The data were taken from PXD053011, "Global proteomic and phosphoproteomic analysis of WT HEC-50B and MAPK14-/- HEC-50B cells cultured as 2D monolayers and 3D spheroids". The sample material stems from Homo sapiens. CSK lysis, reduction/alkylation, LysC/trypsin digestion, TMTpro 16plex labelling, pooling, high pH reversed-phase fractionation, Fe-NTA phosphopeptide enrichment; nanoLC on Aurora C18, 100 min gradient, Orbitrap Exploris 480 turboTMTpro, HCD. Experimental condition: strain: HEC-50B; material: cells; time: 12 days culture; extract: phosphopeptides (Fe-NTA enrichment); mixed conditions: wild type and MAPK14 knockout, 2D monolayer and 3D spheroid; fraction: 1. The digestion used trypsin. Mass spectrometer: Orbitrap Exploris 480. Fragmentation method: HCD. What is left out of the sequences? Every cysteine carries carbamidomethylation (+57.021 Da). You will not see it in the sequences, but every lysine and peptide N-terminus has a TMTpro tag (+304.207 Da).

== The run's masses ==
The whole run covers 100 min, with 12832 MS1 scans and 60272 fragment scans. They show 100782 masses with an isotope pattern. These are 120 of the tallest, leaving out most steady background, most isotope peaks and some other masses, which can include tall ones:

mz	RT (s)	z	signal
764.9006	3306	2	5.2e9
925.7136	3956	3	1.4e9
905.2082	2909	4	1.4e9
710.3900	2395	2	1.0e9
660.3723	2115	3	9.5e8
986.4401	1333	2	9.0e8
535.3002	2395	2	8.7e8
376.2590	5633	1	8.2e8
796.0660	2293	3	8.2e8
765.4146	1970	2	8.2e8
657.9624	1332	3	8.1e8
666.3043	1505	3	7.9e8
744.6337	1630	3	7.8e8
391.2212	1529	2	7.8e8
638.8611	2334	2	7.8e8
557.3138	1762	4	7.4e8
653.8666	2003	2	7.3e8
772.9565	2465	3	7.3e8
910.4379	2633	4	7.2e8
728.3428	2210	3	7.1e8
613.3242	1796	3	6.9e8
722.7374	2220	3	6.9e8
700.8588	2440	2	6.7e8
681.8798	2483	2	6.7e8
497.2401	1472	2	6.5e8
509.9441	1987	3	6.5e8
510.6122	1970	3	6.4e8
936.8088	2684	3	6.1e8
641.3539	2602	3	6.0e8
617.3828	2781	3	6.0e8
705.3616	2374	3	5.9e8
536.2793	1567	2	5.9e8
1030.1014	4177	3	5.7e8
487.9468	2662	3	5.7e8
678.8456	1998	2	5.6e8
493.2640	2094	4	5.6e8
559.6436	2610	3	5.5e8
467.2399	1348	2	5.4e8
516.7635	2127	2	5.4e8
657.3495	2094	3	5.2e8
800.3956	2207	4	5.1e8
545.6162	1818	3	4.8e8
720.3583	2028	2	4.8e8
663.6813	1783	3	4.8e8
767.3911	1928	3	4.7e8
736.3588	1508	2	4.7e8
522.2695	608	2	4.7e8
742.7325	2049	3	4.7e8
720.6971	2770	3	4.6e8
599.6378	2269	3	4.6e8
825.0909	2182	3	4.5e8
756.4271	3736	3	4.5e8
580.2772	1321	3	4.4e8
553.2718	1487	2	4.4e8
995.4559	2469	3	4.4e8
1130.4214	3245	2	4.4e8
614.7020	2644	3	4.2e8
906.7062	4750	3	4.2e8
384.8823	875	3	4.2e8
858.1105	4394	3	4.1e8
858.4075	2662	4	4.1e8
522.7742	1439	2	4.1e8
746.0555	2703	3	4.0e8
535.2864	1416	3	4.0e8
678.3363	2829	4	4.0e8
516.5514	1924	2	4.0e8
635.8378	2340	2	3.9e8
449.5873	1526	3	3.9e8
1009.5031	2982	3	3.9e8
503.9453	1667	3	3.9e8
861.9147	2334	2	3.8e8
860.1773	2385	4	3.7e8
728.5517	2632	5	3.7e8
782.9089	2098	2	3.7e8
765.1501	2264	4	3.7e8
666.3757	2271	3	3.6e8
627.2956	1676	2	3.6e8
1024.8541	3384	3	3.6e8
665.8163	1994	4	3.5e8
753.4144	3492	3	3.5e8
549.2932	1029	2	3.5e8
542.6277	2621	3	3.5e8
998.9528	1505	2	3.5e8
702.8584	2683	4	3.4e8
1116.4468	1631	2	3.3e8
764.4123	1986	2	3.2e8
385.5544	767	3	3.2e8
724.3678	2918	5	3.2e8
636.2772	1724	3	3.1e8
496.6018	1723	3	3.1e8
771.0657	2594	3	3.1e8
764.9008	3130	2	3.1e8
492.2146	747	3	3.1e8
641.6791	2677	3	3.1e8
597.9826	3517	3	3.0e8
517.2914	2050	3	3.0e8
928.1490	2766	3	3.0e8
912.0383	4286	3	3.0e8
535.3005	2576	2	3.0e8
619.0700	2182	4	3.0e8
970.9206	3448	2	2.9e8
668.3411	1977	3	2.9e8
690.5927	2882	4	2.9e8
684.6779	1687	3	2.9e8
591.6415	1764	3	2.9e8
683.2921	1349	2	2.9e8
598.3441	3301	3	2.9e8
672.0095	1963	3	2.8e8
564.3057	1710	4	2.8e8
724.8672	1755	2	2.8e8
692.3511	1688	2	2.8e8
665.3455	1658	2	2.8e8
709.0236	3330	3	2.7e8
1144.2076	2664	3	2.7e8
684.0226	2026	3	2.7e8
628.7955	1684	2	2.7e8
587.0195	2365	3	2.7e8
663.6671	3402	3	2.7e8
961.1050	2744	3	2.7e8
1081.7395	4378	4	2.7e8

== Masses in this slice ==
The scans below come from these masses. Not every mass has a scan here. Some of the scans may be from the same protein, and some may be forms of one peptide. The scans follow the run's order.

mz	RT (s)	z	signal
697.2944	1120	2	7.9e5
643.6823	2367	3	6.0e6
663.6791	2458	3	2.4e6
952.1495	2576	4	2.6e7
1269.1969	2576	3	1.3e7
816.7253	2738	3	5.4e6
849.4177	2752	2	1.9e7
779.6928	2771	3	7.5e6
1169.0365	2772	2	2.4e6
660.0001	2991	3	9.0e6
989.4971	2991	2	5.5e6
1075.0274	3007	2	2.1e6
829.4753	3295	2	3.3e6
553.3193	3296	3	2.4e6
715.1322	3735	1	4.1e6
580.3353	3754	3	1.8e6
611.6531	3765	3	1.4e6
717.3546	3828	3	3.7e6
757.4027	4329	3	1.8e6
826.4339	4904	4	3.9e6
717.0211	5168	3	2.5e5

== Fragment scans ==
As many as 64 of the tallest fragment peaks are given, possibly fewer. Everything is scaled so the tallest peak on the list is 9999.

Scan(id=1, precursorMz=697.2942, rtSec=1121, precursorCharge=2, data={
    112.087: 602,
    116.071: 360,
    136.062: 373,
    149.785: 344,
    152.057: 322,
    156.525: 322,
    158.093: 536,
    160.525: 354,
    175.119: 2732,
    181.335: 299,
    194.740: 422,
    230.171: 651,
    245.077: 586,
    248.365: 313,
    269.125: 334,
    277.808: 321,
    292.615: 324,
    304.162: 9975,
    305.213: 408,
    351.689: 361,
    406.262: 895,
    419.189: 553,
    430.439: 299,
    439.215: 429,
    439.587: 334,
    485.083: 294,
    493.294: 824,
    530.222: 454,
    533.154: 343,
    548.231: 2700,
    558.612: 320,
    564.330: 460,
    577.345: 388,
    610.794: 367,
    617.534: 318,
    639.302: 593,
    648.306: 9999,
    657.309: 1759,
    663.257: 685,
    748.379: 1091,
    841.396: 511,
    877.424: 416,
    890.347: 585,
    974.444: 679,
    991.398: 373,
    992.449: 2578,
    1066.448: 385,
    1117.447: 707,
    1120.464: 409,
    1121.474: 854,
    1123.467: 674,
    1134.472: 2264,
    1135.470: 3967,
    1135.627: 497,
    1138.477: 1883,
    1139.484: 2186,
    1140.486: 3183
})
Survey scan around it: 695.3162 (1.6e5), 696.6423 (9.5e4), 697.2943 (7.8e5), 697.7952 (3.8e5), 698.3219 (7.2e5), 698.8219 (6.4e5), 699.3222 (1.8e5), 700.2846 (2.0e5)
Peak annotations:
175.119  y1
304.162  y2
419.189  y3
548.231  y4
663.257  y5
406.262  b1
493.294  b2
564.330  b3
158.093  y1-NH3
530.222  y4-H2O
890.347  y8-H3PO4
748.379  b5-H3PO4
877.424  b6-H3PO4
992.449  b7-H3PO4
648.306  precursor-H3PO4^2
245.077  internal DE
112.087  immonium R-NH3
305.213  tag ion
Putative peptide: TSAS[Phospho]DEDER
Confidence in the match: 99%
Other contenders: none close
From: Leucine-rich repeat flightless-interacting protein 1 (LRRFIP1, Q32MZ4)

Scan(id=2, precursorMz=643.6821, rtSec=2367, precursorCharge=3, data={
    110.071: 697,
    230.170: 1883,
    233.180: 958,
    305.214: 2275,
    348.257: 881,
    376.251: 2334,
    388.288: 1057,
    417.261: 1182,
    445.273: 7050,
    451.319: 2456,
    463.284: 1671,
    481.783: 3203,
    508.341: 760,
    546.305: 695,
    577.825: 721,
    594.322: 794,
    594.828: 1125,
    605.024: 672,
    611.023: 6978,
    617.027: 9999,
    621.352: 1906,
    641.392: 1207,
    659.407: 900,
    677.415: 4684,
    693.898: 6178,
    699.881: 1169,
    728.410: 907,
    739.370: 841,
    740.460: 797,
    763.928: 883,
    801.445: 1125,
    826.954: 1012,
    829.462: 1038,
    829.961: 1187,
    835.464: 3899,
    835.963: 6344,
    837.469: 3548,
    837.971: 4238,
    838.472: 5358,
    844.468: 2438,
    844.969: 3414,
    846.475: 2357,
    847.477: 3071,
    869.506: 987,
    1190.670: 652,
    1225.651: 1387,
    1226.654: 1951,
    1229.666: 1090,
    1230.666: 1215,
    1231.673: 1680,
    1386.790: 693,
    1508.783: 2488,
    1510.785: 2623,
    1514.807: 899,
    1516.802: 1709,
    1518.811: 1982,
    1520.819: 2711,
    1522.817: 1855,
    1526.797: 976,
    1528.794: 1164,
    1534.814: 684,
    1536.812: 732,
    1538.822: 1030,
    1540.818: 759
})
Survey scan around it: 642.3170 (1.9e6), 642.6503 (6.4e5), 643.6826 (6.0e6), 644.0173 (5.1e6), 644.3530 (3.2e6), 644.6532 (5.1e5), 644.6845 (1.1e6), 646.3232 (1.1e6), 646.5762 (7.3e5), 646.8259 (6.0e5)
Peak annotations:
451.319  y1
677.415  y3
417.261  y4^2
481.783  y5^2
546.305  y6^2
1190.670  y7
1386.790  y9
693.898  y9^2
376.251  b1
739.370  b4
659.407  y3-H2O
728.410  y10-H3PO4^2
445.273  b2-H3PO4
641.392  b4-H3PO4
740.460  b5-H3PO4
869.506  b6-H3PO4
577.825  b8-H3PO4^2
348.257  a1
611.023  precursor-H3PO4^3
305.214  tag ion
Putative peptide: AS[Phospho]PVVEERPEK
Confidence in the match: 99%
Other contenders: none close
From: a variant or close relative of Leucine-rich repeat flightless-interacting protein 1 (LRRFIP1, Q32MZ4)

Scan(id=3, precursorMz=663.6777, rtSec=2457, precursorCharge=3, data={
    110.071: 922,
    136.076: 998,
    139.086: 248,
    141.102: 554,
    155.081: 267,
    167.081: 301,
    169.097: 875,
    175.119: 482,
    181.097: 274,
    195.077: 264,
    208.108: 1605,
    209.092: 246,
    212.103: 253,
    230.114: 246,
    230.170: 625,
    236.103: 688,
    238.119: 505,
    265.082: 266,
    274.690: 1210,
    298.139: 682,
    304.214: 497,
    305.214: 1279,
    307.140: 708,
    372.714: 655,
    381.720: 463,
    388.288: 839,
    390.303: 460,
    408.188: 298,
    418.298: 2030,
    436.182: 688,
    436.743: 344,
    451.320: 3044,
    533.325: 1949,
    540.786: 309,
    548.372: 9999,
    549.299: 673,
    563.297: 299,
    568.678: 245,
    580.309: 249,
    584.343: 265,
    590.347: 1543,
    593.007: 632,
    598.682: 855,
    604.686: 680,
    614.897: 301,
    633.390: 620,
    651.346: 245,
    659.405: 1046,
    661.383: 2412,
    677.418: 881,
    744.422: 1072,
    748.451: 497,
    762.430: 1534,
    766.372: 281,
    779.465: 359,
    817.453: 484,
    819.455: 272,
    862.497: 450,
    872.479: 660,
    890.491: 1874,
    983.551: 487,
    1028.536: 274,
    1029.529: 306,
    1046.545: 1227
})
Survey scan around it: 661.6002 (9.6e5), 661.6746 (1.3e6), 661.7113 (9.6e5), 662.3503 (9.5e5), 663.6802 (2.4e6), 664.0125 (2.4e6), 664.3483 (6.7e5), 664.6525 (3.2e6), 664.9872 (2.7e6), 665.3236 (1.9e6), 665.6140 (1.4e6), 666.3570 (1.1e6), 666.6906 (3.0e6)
Peak annotations:
451.320  y1
548.372  y2
274.690  y2^2
677.418  y3
748.451  y4
418.298  b1
533.325  b2
590.347  b3
661.383  b4
762.430  b5
890.491  b6
659.405  y3-H2O
744.422  b5-H2O
872.479  b6-H2O
1046.545  b8-H3PO4
390.303  a1
633.390  a4
862.497  a6
141.102  internal PA-CO
169.097  internal PA
212.103  internal TQ-H2O
230.114  internal TQ
298.139  internal PAE
305.214  tag ion
Putative peptide: IDGATQSS[Phospho]PAEPK
Confidence in the match: 85%
Other contenders: IDGATQS[Phospho]SPAEPK, 15%
From: Leucine-rich repeat flightless-interacting protein 1 (LRRFIP1, Q32MZ4)

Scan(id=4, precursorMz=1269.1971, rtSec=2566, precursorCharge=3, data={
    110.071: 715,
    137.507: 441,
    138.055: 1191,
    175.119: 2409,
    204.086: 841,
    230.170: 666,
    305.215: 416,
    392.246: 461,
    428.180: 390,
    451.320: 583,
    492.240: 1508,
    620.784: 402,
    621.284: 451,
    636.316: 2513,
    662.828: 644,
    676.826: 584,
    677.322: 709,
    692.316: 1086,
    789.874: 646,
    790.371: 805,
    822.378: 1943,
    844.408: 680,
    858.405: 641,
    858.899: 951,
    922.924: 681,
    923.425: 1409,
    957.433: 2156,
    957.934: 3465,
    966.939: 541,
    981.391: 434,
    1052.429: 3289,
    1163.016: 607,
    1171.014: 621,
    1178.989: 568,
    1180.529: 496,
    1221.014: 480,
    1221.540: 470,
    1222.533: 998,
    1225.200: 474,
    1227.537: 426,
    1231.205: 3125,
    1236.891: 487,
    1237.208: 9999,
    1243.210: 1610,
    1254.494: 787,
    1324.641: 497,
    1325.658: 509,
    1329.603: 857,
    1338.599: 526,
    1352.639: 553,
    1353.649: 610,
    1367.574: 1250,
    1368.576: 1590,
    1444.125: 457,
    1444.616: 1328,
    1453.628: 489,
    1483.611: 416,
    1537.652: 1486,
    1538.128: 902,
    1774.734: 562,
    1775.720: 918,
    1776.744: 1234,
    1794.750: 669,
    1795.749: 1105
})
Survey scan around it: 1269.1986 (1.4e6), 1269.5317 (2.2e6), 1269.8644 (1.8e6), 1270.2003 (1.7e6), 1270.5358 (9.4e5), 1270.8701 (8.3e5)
Peak annotations:
175.119  y1
492.240  y4
621.284  y5
692.316  y6
981.391  y8
1052.429  y9
1254.494  y11
1367.574  y12
1794.750  y16
392.246  b1
636.316  b3
822.378  b5
1352.639  b9
676.826  b9^2
789.874  b11^2
858.405  b12^2
922.924  b13^2
1776.744  y16-H2O
1483.611  y25-H2O^2
1221.540  b8-H2O
1222.533  b8-NH3
957.433  b14-H3PO4^2
1171.014  b18-H3PO4^2
1368.576  b21-H2O^2
1444.125  b23-H3PO4^2
1324.641  a9
428.180  internal PSQD
110.071  immonium H
305.215  tag ion
677.322  b9^2 isotope
790.371  b11^2 isotope
923.425  b13^2 isotope
957.934  b14-H3PO4^2 isotope
1353.649  b9 isotope
1444.616  b23-H3PO4^2 isotope
1795.749  y16 isotope
Putative peptide: SEDADRCTLPEHES[Phospho]PSQDISDACEAESTER
Confidence in the match: 98%
Other contenders: none close
From: Leucine-rich repeat flightless-interacting protein 1 (LRRFIP1, Q32MZ4)

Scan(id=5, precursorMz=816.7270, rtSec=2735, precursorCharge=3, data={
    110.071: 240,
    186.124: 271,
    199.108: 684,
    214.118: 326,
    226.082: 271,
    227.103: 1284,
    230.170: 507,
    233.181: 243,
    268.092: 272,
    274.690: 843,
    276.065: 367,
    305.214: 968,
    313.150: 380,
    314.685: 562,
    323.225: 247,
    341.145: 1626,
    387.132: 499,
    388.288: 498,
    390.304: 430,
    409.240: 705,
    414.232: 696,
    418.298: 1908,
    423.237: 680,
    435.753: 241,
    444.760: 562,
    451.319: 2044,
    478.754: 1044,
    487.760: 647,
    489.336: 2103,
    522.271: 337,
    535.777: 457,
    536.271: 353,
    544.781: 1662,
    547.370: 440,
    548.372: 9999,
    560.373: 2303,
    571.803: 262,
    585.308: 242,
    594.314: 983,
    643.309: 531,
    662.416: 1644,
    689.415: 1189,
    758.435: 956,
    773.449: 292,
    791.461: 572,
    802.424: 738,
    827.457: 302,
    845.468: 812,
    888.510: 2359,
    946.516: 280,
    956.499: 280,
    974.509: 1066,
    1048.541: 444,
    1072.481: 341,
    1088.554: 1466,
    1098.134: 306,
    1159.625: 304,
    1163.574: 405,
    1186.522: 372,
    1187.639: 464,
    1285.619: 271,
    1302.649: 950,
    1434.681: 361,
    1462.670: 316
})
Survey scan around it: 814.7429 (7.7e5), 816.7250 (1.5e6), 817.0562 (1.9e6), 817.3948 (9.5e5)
Peak annotations:
451.319  y1
548.372  y2
274.690  y2^2
662.416  y3
791.461  y4
888.510  y5
444.760  y5^2
1048.541  y6
1163.574  y7
418.298  b1
489.336  b2
560.373  b3
689.415  b4
1072.481  b7
1186.522  b8
773.449  y4-H2O
435.753  y5-H2O^2
758.435  b5-H3PO4
845.468  b6-H3PO4
974.509  b7-H3PO4
1088.554  b8-H3PO4
1302.649  b10-H3PO4
1462.670  b11-H3PO4
390.304  a1
186.124  internal NV-CO
199.108  internal PE-CO
214.118  internal NV
227.103  internal PE
276.065  internal DC
341.145  internal PEN
387.132  internal CPE
305.214  tag ion
Putative peptide: IAAES[Phospho]SENVDCPENPK
Confidence in the match: 75%
Other contenders: IAAESS[Phospho]ENVDCPENPK, 25%
From: Leucine-rich repeat flightless-interacting protein 1 (LRRFIP1, Q32MZ4)

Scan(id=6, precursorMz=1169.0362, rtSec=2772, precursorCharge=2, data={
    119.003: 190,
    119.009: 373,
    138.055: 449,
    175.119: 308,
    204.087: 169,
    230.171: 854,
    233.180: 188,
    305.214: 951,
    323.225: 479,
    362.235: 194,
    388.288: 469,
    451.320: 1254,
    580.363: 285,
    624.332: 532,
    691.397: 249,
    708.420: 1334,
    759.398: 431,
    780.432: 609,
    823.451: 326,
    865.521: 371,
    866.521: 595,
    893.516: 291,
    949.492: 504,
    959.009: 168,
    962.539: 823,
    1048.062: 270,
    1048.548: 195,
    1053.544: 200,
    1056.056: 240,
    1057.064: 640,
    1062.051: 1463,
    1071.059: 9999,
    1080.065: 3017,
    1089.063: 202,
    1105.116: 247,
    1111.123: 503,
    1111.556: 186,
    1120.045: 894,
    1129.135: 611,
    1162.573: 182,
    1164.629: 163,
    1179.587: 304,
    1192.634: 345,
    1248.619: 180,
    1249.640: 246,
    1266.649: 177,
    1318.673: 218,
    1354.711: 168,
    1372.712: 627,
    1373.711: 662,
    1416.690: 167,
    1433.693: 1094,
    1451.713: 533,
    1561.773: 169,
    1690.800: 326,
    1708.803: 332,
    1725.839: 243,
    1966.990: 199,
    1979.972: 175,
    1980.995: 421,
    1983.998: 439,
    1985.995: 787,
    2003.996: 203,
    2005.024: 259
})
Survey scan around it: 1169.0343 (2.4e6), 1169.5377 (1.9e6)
Peak annotations:
451.320  y1
580.363  y2
708.420  y3
823.451  y4
362.235  b1
624.332  b3
780.432  b4
893.516  b5
691.397  y3-NH3
949.492  y6-H3PO4
1179.587  y8-H3PO4
962.539  b6-H3PO4
1192.634  b8-H3PO4
1249.640  b9-H3PO4
865.521  a5
1120.045  precursor-H3PO4^2
305.214  tag ion
Putative peptide: GFDRLS[Phospho]TEGS[Phospho]DQEK
Confidence in the match: 95%
Other contenders: none close
From: Peptidyl-glycine alpha-amidating monooxygenase (PAM, P19021)

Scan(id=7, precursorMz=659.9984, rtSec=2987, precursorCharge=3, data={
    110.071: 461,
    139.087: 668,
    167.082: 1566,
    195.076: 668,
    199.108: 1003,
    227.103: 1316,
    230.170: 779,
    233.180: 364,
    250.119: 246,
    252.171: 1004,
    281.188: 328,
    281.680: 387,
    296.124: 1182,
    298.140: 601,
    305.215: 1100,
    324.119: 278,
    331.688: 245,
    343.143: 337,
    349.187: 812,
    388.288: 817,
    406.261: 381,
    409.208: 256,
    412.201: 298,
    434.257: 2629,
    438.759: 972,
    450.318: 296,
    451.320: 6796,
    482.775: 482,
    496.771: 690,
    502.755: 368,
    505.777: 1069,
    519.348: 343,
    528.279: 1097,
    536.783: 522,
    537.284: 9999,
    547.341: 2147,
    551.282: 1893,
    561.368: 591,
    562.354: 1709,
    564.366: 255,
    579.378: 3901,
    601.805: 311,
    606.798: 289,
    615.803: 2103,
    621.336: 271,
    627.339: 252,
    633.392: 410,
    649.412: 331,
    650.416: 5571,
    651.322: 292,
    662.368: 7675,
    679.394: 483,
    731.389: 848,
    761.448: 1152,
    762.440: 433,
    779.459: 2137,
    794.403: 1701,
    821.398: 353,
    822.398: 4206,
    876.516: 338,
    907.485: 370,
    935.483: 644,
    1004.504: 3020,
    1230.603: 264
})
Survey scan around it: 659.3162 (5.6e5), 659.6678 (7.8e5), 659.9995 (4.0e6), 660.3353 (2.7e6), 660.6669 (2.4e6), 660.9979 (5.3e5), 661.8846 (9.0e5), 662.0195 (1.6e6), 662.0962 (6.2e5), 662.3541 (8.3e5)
Peak annotations:
451.320  y1
579.378  y2
650.416  y3
779.459  y4
876.516  y5
438.759  y5^2
434.257  b1
547.341  b2
662.368  b3
822.398  b4
935.483  b5
561.368  y2-H2O
562.354  y2-NH3
281.680  y2-NH3^2
633.392  y3-NH3
761.448  y4-H2O
1004.504  b6-H3PO4
1230.603  b8-H3PO4
406.261  a1
519.348  a2
794.403  a4
907.485  a5
627.339  precursor-H3PO4^3
199.108  internal PE-CO
227.103  internal PE
298.140  internal PEA
305.215  tag ion
Putative peptide: EIDCLS[Phospho]PEAQK
Confidence in the match: 99%
Other contenders: none close
From: Leucine-rich repeat flightless-interacting protein 1 (LRRFIP1, Q32MZ4)

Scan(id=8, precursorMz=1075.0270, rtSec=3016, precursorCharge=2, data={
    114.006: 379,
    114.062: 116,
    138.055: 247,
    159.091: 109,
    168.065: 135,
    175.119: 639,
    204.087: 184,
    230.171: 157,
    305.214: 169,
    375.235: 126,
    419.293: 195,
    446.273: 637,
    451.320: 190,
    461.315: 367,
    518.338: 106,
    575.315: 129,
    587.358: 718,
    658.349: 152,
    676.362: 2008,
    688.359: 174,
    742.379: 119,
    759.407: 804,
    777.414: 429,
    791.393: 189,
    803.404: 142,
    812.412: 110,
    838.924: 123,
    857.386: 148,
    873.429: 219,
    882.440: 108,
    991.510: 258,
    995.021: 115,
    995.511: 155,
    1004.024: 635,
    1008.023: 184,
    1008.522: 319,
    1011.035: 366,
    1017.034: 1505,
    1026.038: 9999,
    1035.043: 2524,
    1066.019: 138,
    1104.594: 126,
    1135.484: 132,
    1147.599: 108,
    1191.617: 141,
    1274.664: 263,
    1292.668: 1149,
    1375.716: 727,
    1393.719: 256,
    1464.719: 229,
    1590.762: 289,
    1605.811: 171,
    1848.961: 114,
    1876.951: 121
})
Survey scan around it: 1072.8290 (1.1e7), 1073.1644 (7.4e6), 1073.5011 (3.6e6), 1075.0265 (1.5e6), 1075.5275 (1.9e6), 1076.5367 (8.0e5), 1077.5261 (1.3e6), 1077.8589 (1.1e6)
Peak annotations:
175.119  y1
375.235  y3
446.273  y4
575.315  y5
676.362  y6
791.393  y7
991.510  y9
1104.594  y10
1191.617  y11
1292.668  y12
1464.719  y14
461.315  b1
518.338  b2
857.386  b5
658.349  y6-H2O
1274.664  y12-H2O
1590.762  y16-H3PO4
587.358  b3-H3PO4
759.407  b5-H3PO4
1147.599  b9-H3PO4
1375.716  b11-H3PO4
688.359  b11-H3PO4^2
1605.811  b13-H3PO4
803.404  b13-H3PO4^2
838.924  b14-H3PO4^2
882.440  b15-H3PO4^2
1876.951  b16-H3PO4
1026.038  precursor-H3PO4^2
1066.019  precursor-H2O^2
305.214  tag ion
Putative peptide: RGS[Phospho]GDTSISIDTEASIR
Confidence in the match: 99%
Other contenders: none close
From: Leucine-rich repeat flightless-interacting protein 1 (LRRFIP1, Q32MZ4)

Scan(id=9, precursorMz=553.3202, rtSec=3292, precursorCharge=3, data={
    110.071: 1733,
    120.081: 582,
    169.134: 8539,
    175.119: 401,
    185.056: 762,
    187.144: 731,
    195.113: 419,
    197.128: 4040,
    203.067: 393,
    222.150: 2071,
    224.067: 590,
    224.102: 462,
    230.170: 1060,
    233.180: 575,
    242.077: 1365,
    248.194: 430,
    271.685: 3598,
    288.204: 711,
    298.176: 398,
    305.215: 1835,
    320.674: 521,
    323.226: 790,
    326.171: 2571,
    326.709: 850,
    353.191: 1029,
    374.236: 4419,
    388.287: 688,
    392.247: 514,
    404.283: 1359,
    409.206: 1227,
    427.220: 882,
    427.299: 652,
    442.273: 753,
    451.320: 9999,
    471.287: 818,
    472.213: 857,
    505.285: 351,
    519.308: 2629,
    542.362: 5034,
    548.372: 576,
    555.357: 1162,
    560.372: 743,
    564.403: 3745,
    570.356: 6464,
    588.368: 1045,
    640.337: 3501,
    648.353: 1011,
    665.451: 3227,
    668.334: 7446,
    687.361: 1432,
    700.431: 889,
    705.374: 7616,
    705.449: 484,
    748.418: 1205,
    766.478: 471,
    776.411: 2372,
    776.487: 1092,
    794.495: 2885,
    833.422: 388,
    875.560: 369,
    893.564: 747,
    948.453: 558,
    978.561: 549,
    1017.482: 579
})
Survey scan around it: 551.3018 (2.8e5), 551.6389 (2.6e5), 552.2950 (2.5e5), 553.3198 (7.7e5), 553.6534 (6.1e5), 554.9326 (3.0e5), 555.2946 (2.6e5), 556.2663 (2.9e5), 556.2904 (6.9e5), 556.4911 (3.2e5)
Peak annotations:
451.320  y1
564.403  y2
665.451  y3
794.495  y4
893.564  y5
472.213  b1
668.334  b3
776.487  y4-H2O
875.560  y5-H2O
471.287  b2-H3PO4
570.356  b3-H3PO4
766.478  b5-H3PO4
640.337  a3
326.171  internal PVE
427.220  internal PVET
305.215  tag ion
Putative peptide: S[Phospho]PVPVETLK
Confidence in the match: 99%
Other contenders: none close
From: Leucine-rich repeat flightless-interacting protein 1 (LRRFIP1, Q32MZ4)

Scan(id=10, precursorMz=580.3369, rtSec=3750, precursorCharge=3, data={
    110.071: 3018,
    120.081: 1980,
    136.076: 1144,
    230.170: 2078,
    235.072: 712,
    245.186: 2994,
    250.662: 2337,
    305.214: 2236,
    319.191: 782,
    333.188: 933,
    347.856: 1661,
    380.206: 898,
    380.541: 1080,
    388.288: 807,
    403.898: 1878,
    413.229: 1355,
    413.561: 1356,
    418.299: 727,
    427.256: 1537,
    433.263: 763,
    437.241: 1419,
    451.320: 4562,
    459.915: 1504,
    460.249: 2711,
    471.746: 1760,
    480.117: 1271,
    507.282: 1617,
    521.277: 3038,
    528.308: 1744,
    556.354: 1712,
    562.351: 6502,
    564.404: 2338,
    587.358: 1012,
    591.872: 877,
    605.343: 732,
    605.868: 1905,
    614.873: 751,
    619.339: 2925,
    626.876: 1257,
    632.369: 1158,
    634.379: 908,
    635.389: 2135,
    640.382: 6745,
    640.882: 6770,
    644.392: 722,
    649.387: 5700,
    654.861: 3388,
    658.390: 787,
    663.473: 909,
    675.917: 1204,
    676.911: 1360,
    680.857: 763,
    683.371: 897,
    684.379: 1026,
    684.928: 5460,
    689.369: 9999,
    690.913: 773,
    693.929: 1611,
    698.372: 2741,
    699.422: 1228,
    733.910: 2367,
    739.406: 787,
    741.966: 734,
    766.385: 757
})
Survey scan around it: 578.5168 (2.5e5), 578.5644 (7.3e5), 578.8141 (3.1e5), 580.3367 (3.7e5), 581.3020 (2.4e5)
Peak annotations:
245.186  y2
471.746  b5^2
521.277  b6^2
619.339  b8^2
654.861  b9^2
698.372  b10^2
562.351  y11-H3PO4^2
587.358  b3-H3PO4
605.868  b9-H3PO4^2
649.387  b10-H3PO4^2
689.369  b10-H2O^2
739.406  b11-NH3^2
305.214  tag ion
Putative peptide: GRS[Phospho]TRVPVASVLI
Confidence in the match: 85%
Other contenders: GRST[Phospho]RVPVASVLI, 15%
From: Protein spinster homolog 1 (SPNS1, Q9H2V7)

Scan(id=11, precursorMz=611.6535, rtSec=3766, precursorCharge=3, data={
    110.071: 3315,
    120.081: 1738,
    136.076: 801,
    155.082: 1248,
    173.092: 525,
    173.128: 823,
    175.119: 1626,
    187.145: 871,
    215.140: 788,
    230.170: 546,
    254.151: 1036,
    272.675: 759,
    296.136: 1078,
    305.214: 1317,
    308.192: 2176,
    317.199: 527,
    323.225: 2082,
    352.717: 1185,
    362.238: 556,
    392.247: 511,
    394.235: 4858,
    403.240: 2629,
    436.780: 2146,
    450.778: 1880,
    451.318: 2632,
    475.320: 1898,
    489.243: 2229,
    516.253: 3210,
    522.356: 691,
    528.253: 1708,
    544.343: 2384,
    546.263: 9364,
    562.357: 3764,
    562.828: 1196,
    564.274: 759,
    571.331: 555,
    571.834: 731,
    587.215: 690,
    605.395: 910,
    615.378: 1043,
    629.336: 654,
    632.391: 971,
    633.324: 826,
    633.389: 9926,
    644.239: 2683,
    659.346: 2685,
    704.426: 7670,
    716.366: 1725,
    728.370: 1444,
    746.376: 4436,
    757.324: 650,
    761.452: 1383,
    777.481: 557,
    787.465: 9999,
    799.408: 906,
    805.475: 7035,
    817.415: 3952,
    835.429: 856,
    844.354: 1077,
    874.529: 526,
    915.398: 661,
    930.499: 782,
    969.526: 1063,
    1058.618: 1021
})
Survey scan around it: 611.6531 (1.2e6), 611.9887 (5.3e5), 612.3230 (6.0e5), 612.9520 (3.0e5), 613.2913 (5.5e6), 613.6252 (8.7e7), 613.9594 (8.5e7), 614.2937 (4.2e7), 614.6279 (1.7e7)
Peak annotations:
175.119  y1
587.215  y5
644.239  y6
757.324  y7
844.354  y8
915.398  y9
362.238  b1
475.320  b2
562.357  b3
633.389  b4
704.426  b5
805.475  b6
489.243  y5-H3PO4
546.263  y6-H3PO4
659.346  y7-H3PO4
746.376  y8-H3PO4
817.415  y9-H3PO4
930.499  y10-H3PO4
544.343  b3-H2O
615.378  b4-H2O
787.465  b6-H2O
1058.618  b9-H2O
605.395  a4
777.481  a6
155.082  internal AT-H2O
173.092  internal AT
187.145  internal TL-CO
215.140  internal TL
305.214  tag ion
Putative peptide: GLSAATLASLGGTSS[Phospho]R
Confidence in the match: 55%
Other contenders: GLSAATLASLGGTS[Phospho]SR, 35%; GLSAATLASLGGT[Phospho]SSR, 10%
From: Leucine-rich repeat flightless-interacting protein 1 (LRRFIP1, Q32MZ4)

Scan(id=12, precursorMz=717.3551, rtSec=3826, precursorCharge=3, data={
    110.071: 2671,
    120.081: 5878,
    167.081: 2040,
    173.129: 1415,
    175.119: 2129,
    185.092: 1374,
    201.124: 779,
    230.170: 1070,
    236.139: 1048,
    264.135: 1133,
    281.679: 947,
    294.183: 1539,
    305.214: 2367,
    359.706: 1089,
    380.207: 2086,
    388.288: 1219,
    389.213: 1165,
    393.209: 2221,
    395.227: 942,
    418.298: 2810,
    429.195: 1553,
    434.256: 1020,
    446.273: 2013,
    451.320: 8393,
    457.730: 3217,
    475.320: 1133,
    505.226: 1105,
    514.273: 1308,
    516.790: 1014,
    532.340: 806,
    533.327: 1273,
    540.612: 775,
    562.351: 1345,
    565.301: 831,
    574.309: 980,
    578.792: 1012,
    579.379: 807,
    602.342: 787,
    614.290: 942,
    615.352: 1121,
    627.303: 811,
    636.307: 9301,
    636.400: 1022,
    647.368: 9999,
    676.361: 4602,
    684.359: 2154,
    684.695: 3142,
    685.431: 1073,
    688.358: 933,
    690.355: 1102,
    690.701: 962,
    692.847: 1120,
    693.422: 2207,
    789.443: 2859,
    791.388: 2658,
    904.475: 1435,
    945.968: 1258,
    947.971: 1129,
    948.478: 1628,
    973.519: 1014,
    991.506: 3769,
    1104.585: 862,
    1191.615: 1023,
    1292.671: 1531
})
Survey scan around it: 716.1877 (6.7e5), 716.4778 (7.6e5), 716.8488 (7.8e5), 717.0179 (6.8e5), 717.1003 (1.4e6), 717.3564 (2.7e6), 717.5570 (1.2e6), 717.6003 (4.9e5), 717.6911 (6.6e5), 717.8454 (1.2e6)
Peak annotations:
175.119  y1
446.273  y4
676.361  y6
791.388  y7
904.475  y8
991.506  y9
1104.585  y10
1191.615  y11
1292.671  y12
429.195  b5^2
294.183  b3-H3PO4^2
380.207  b5-H3PO4^2
574.309  b9-H3PO4^2
614.290  b9-H2O^2
688.358  b11-H3PO4^2
684.359  precursor-H3PO4^3
305.214  tag ion
684.695  precursor-H3PO4^3 isotope
Putative peptide: RGS[Phospho]GDTSISIDTEASIR at M+1
Confidence in the match: 99%
Other contenders: none close
From: Leucine-rich repeat flightless-interacting protein 1 (LRRFIP1, Q32MZ4)

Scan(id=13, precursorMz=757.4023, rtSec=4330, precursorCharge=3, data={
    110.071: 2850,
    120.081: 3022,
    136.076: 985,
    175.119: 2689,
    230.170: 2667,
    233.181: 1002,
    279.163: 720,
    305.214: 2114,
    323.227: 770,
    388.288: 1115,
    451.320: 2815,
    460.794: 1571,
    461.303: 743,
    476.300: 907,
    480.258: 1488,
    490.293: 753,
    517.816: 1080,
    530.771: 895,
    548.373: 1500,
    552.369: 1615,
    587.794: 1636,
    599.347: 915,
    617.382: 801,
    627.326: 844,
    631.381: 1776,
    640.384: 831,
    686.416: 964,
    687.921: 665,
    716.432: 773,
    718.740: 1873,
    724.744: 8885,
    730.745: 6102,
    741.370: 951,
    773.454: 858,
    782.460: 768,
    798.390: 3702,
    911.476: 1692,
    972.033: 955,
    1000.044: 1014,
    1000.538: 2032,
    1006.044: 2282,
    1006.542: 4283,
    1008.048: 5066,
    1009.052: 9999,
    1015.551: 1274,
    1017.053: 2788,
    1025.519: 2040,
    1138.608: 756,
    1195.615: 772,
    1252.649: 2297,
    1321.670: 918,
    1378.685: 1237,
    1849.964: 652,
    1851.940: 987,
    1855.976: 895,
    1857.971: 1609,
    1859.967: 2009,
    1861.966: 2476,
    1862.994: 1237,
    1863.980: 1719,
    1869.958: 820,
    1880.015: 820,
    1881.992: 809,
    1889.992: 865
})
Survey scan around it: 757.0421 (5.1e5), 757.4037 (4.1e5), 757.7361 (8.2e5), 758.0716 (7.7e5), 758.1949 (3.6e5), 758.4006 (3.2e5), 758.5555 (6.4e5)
Peak annotations:
175.119  y1
480.258  y4
627.326  y5
741.370  y6
798.390  y7
911.476  y8
1025.519  y9
1138.608  y10
1195.615  y11
1252.649  y12
1321.670  y13-H3PO4
1378.685  y14-H3PO4
460.794  b4-H3PO4^2
517.816  b6-H3PO4^2
631.381  b8-H3PO4^2
687.921  b9-H3PO4^2
716.432  b10-H3PO4^2
773.454  b11-H3PO4^2
724.744  precursor-H3PO4^3
120.081  immonium F
305.214  tag ion
Putative peptide: GKGS[Phospho]GGLNLGNFFASR
Confidence in the match: 99%
Other contenders: none close
From: Peptidyl-glycine alpha-amidating monooxygenase (PAM, P19021)

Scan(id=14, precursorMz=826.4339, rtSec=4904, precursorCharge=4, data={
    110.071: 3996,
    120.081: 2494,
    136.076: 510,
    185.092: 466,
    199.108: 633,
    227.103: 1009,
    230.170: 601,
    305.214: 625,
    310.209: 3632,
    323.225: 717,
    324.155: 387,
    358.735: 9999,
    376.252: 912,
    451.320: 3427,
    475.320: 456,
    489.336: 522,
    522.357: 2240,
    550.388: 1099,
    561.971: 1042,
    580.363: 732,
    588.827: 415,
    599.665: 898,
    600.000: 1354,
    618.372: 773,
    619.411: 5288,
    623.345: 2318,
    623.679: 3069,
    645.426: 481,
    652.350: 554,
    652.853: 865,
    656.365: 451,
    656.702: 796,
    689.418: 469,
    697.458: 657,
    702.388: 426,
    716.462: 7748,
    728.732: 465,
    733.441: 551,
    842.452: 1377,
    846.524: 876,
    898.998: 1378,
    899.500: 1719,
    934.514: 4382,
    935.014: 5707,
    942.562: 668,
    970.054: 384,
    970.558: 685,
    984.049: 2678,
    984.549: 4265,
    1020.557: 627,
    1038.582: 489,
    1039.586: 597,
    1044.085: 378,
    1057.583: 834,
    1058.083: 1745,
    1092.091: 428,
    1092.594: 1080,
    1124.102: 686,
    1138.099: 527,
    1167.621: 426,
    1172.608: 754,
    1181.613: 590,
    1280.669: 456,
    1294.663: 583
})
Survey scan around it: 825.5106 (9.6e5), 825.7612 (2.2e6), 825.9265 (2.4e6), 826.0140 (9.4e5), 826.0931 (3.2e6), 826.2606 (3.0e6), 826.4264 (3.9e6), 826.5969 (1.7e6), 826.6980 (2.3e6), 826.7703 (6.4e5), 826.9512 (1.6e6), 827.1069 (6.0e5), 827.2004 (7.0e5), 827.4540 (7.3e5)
Peak annotations: -
Putative peptide: no reliable match

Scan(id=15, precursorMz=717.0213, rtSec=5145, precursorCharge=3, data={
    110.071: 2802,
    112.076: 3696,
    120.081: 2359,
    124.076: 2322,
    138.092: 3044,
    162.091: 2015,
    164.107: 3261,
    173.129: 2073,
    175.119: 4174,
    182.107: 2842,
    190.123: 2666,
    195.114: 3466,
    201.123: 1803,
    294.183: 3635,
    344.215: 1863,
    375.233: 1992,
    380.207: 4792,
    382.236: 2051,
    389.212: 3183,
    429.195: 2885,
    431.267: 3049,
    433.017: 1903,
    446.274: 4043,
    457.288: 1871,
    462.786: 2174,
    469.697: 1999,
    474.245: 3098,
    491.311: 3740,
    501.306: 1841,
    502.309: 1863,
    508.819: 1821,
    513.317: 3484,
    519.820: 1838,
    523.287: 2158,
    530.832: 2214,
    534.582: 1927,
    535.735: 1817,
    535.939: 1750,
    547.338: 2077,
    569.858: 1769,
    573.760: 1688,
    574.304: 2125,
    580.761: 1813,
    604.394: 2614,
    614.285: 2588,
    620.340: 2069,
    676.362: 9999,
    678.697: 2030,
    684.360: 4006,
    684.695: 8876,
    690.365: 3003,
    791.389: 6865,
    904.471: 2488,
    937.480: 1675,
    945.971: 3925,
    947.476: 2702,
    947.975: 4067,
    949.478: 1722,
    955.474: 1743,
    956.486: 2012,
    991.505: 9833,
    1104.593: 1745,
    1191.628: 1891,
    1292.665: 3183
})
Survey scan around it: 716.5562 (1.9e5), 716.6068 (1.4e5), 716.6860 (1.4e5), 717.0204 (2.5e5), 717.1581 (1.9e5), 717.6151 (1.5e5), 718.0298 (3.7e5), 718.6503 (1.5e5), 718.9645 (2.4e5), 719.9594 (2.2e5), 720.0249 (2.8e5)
The same neutral mass as scan 8, in a different charge state, but 35 min later. The peaks in common include scan 8's y3, y4, y6, y7, y9, y10, y11 and y12.
Peak annotations:
175.119  y1
375.233  y3
446.274  y4
676.362  y6
791.389  y7
904.471  y8
991.505  y9
1104.593  y10
1191.628  y11
1292.665  y12
429.195  b5^2
501.306  b2-NH3
294.183  b3-H3PO4^2
380.207  b5-H3PO4^2
947.476  b7-H3PO4
474.245  b7-H3PO4^2
574.304  b9-H3PO4^2
614.285  b9-H2O^2
684.360  precursor-H3PO4^3
684.695  precursor-H3PO4^3 isotope
Putative peptide: RGS[Phospho]GDTSISIDTEASIR
Confidence in the match: 99%
Other contenders: none close
From: Leucine-rich repeat flightless-interacting protein 1 (LRRFIP1, Q32MZ4)

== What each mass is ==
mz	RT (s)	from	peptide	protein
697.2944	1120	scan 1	TSAS[Phospho]DEDER	LRRFIP1
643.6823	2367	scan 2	AS[Phospho]PVVEERPEK	a variant or close relative of LRRFIP1
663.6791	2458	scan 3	IDGATQSS[Phospho]PAEPK (site uncertain)	LRRFIP1
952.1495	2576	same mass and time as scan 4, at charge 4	SEDADRCTLPEHES[Phospho]PSQDISDACEAESTER	LRRFIP1
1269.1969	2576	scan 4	SEDADRCTLPEHES[Phospho]PSQDISDACEAESTER	LRRFIP1
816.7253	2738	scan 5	IAAES[Phospho]SENVDCPENPK (site uncertain)	LRRFIP1
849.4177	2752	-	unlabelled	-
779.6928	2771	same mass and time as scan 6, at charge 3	GFDRLS[Phospho]TEGS[Phospho]DQEK	PAM
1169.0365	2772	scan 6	GFDRLS[Phospho]TEGS[Phospho]DQEK	PAM
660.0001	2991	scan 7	EIDCLS[Phospho]PEAQK	LRRFIP1
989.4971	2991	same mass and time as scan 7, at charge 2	EIDCLS[Phospho]PEAQK	LRRFIP1
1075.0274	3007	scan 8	RGS[Phospho]GDTSISIDTEASIR	LRRFIP1
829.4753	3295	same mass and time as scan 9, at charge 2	S[Phospho]PVPVETLK	LRRFIP1
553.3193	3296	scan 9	S[Phospho]PVPVETLK	LRRFIP1
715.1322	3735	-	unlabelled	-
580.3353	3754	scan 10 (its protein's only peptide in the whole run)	GRS[Phospho]TRVPVASVLI (site uncertain)	SPNS1 (rests on one peptide)
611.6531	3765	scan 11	GLSAATLASLGGTSS[Phospho]R (site uncertain)	LRRFIP1
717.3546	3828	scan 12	RGS[Phospho]GDTSISIDTEASIR at M+1	LRRFIP1
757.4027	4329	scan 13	GKGS[Phospho]GGLNLGNFFASR	PAM
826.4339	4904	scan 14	unlabelled	-
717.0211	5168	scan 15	RGS[Phospho]GDTSISIDTEASIR	LRRFIP1

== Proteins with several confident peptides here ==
- Scans 1, 2, 3, 4, 5, 7, 8, 9, 11, 12 and 15: 9 peptides of Leucine-rich repeat flightless-interacting protein 1 (LRRFIP1, Q32MZ4) or of its close relatives.
- Scans 6 and 13: 2 peptides of Peptidyl-glycine alpha-amidating monooxygenase (PAM, P19021). These scans cover residues 915-930 and 937-950 of its 973 residues.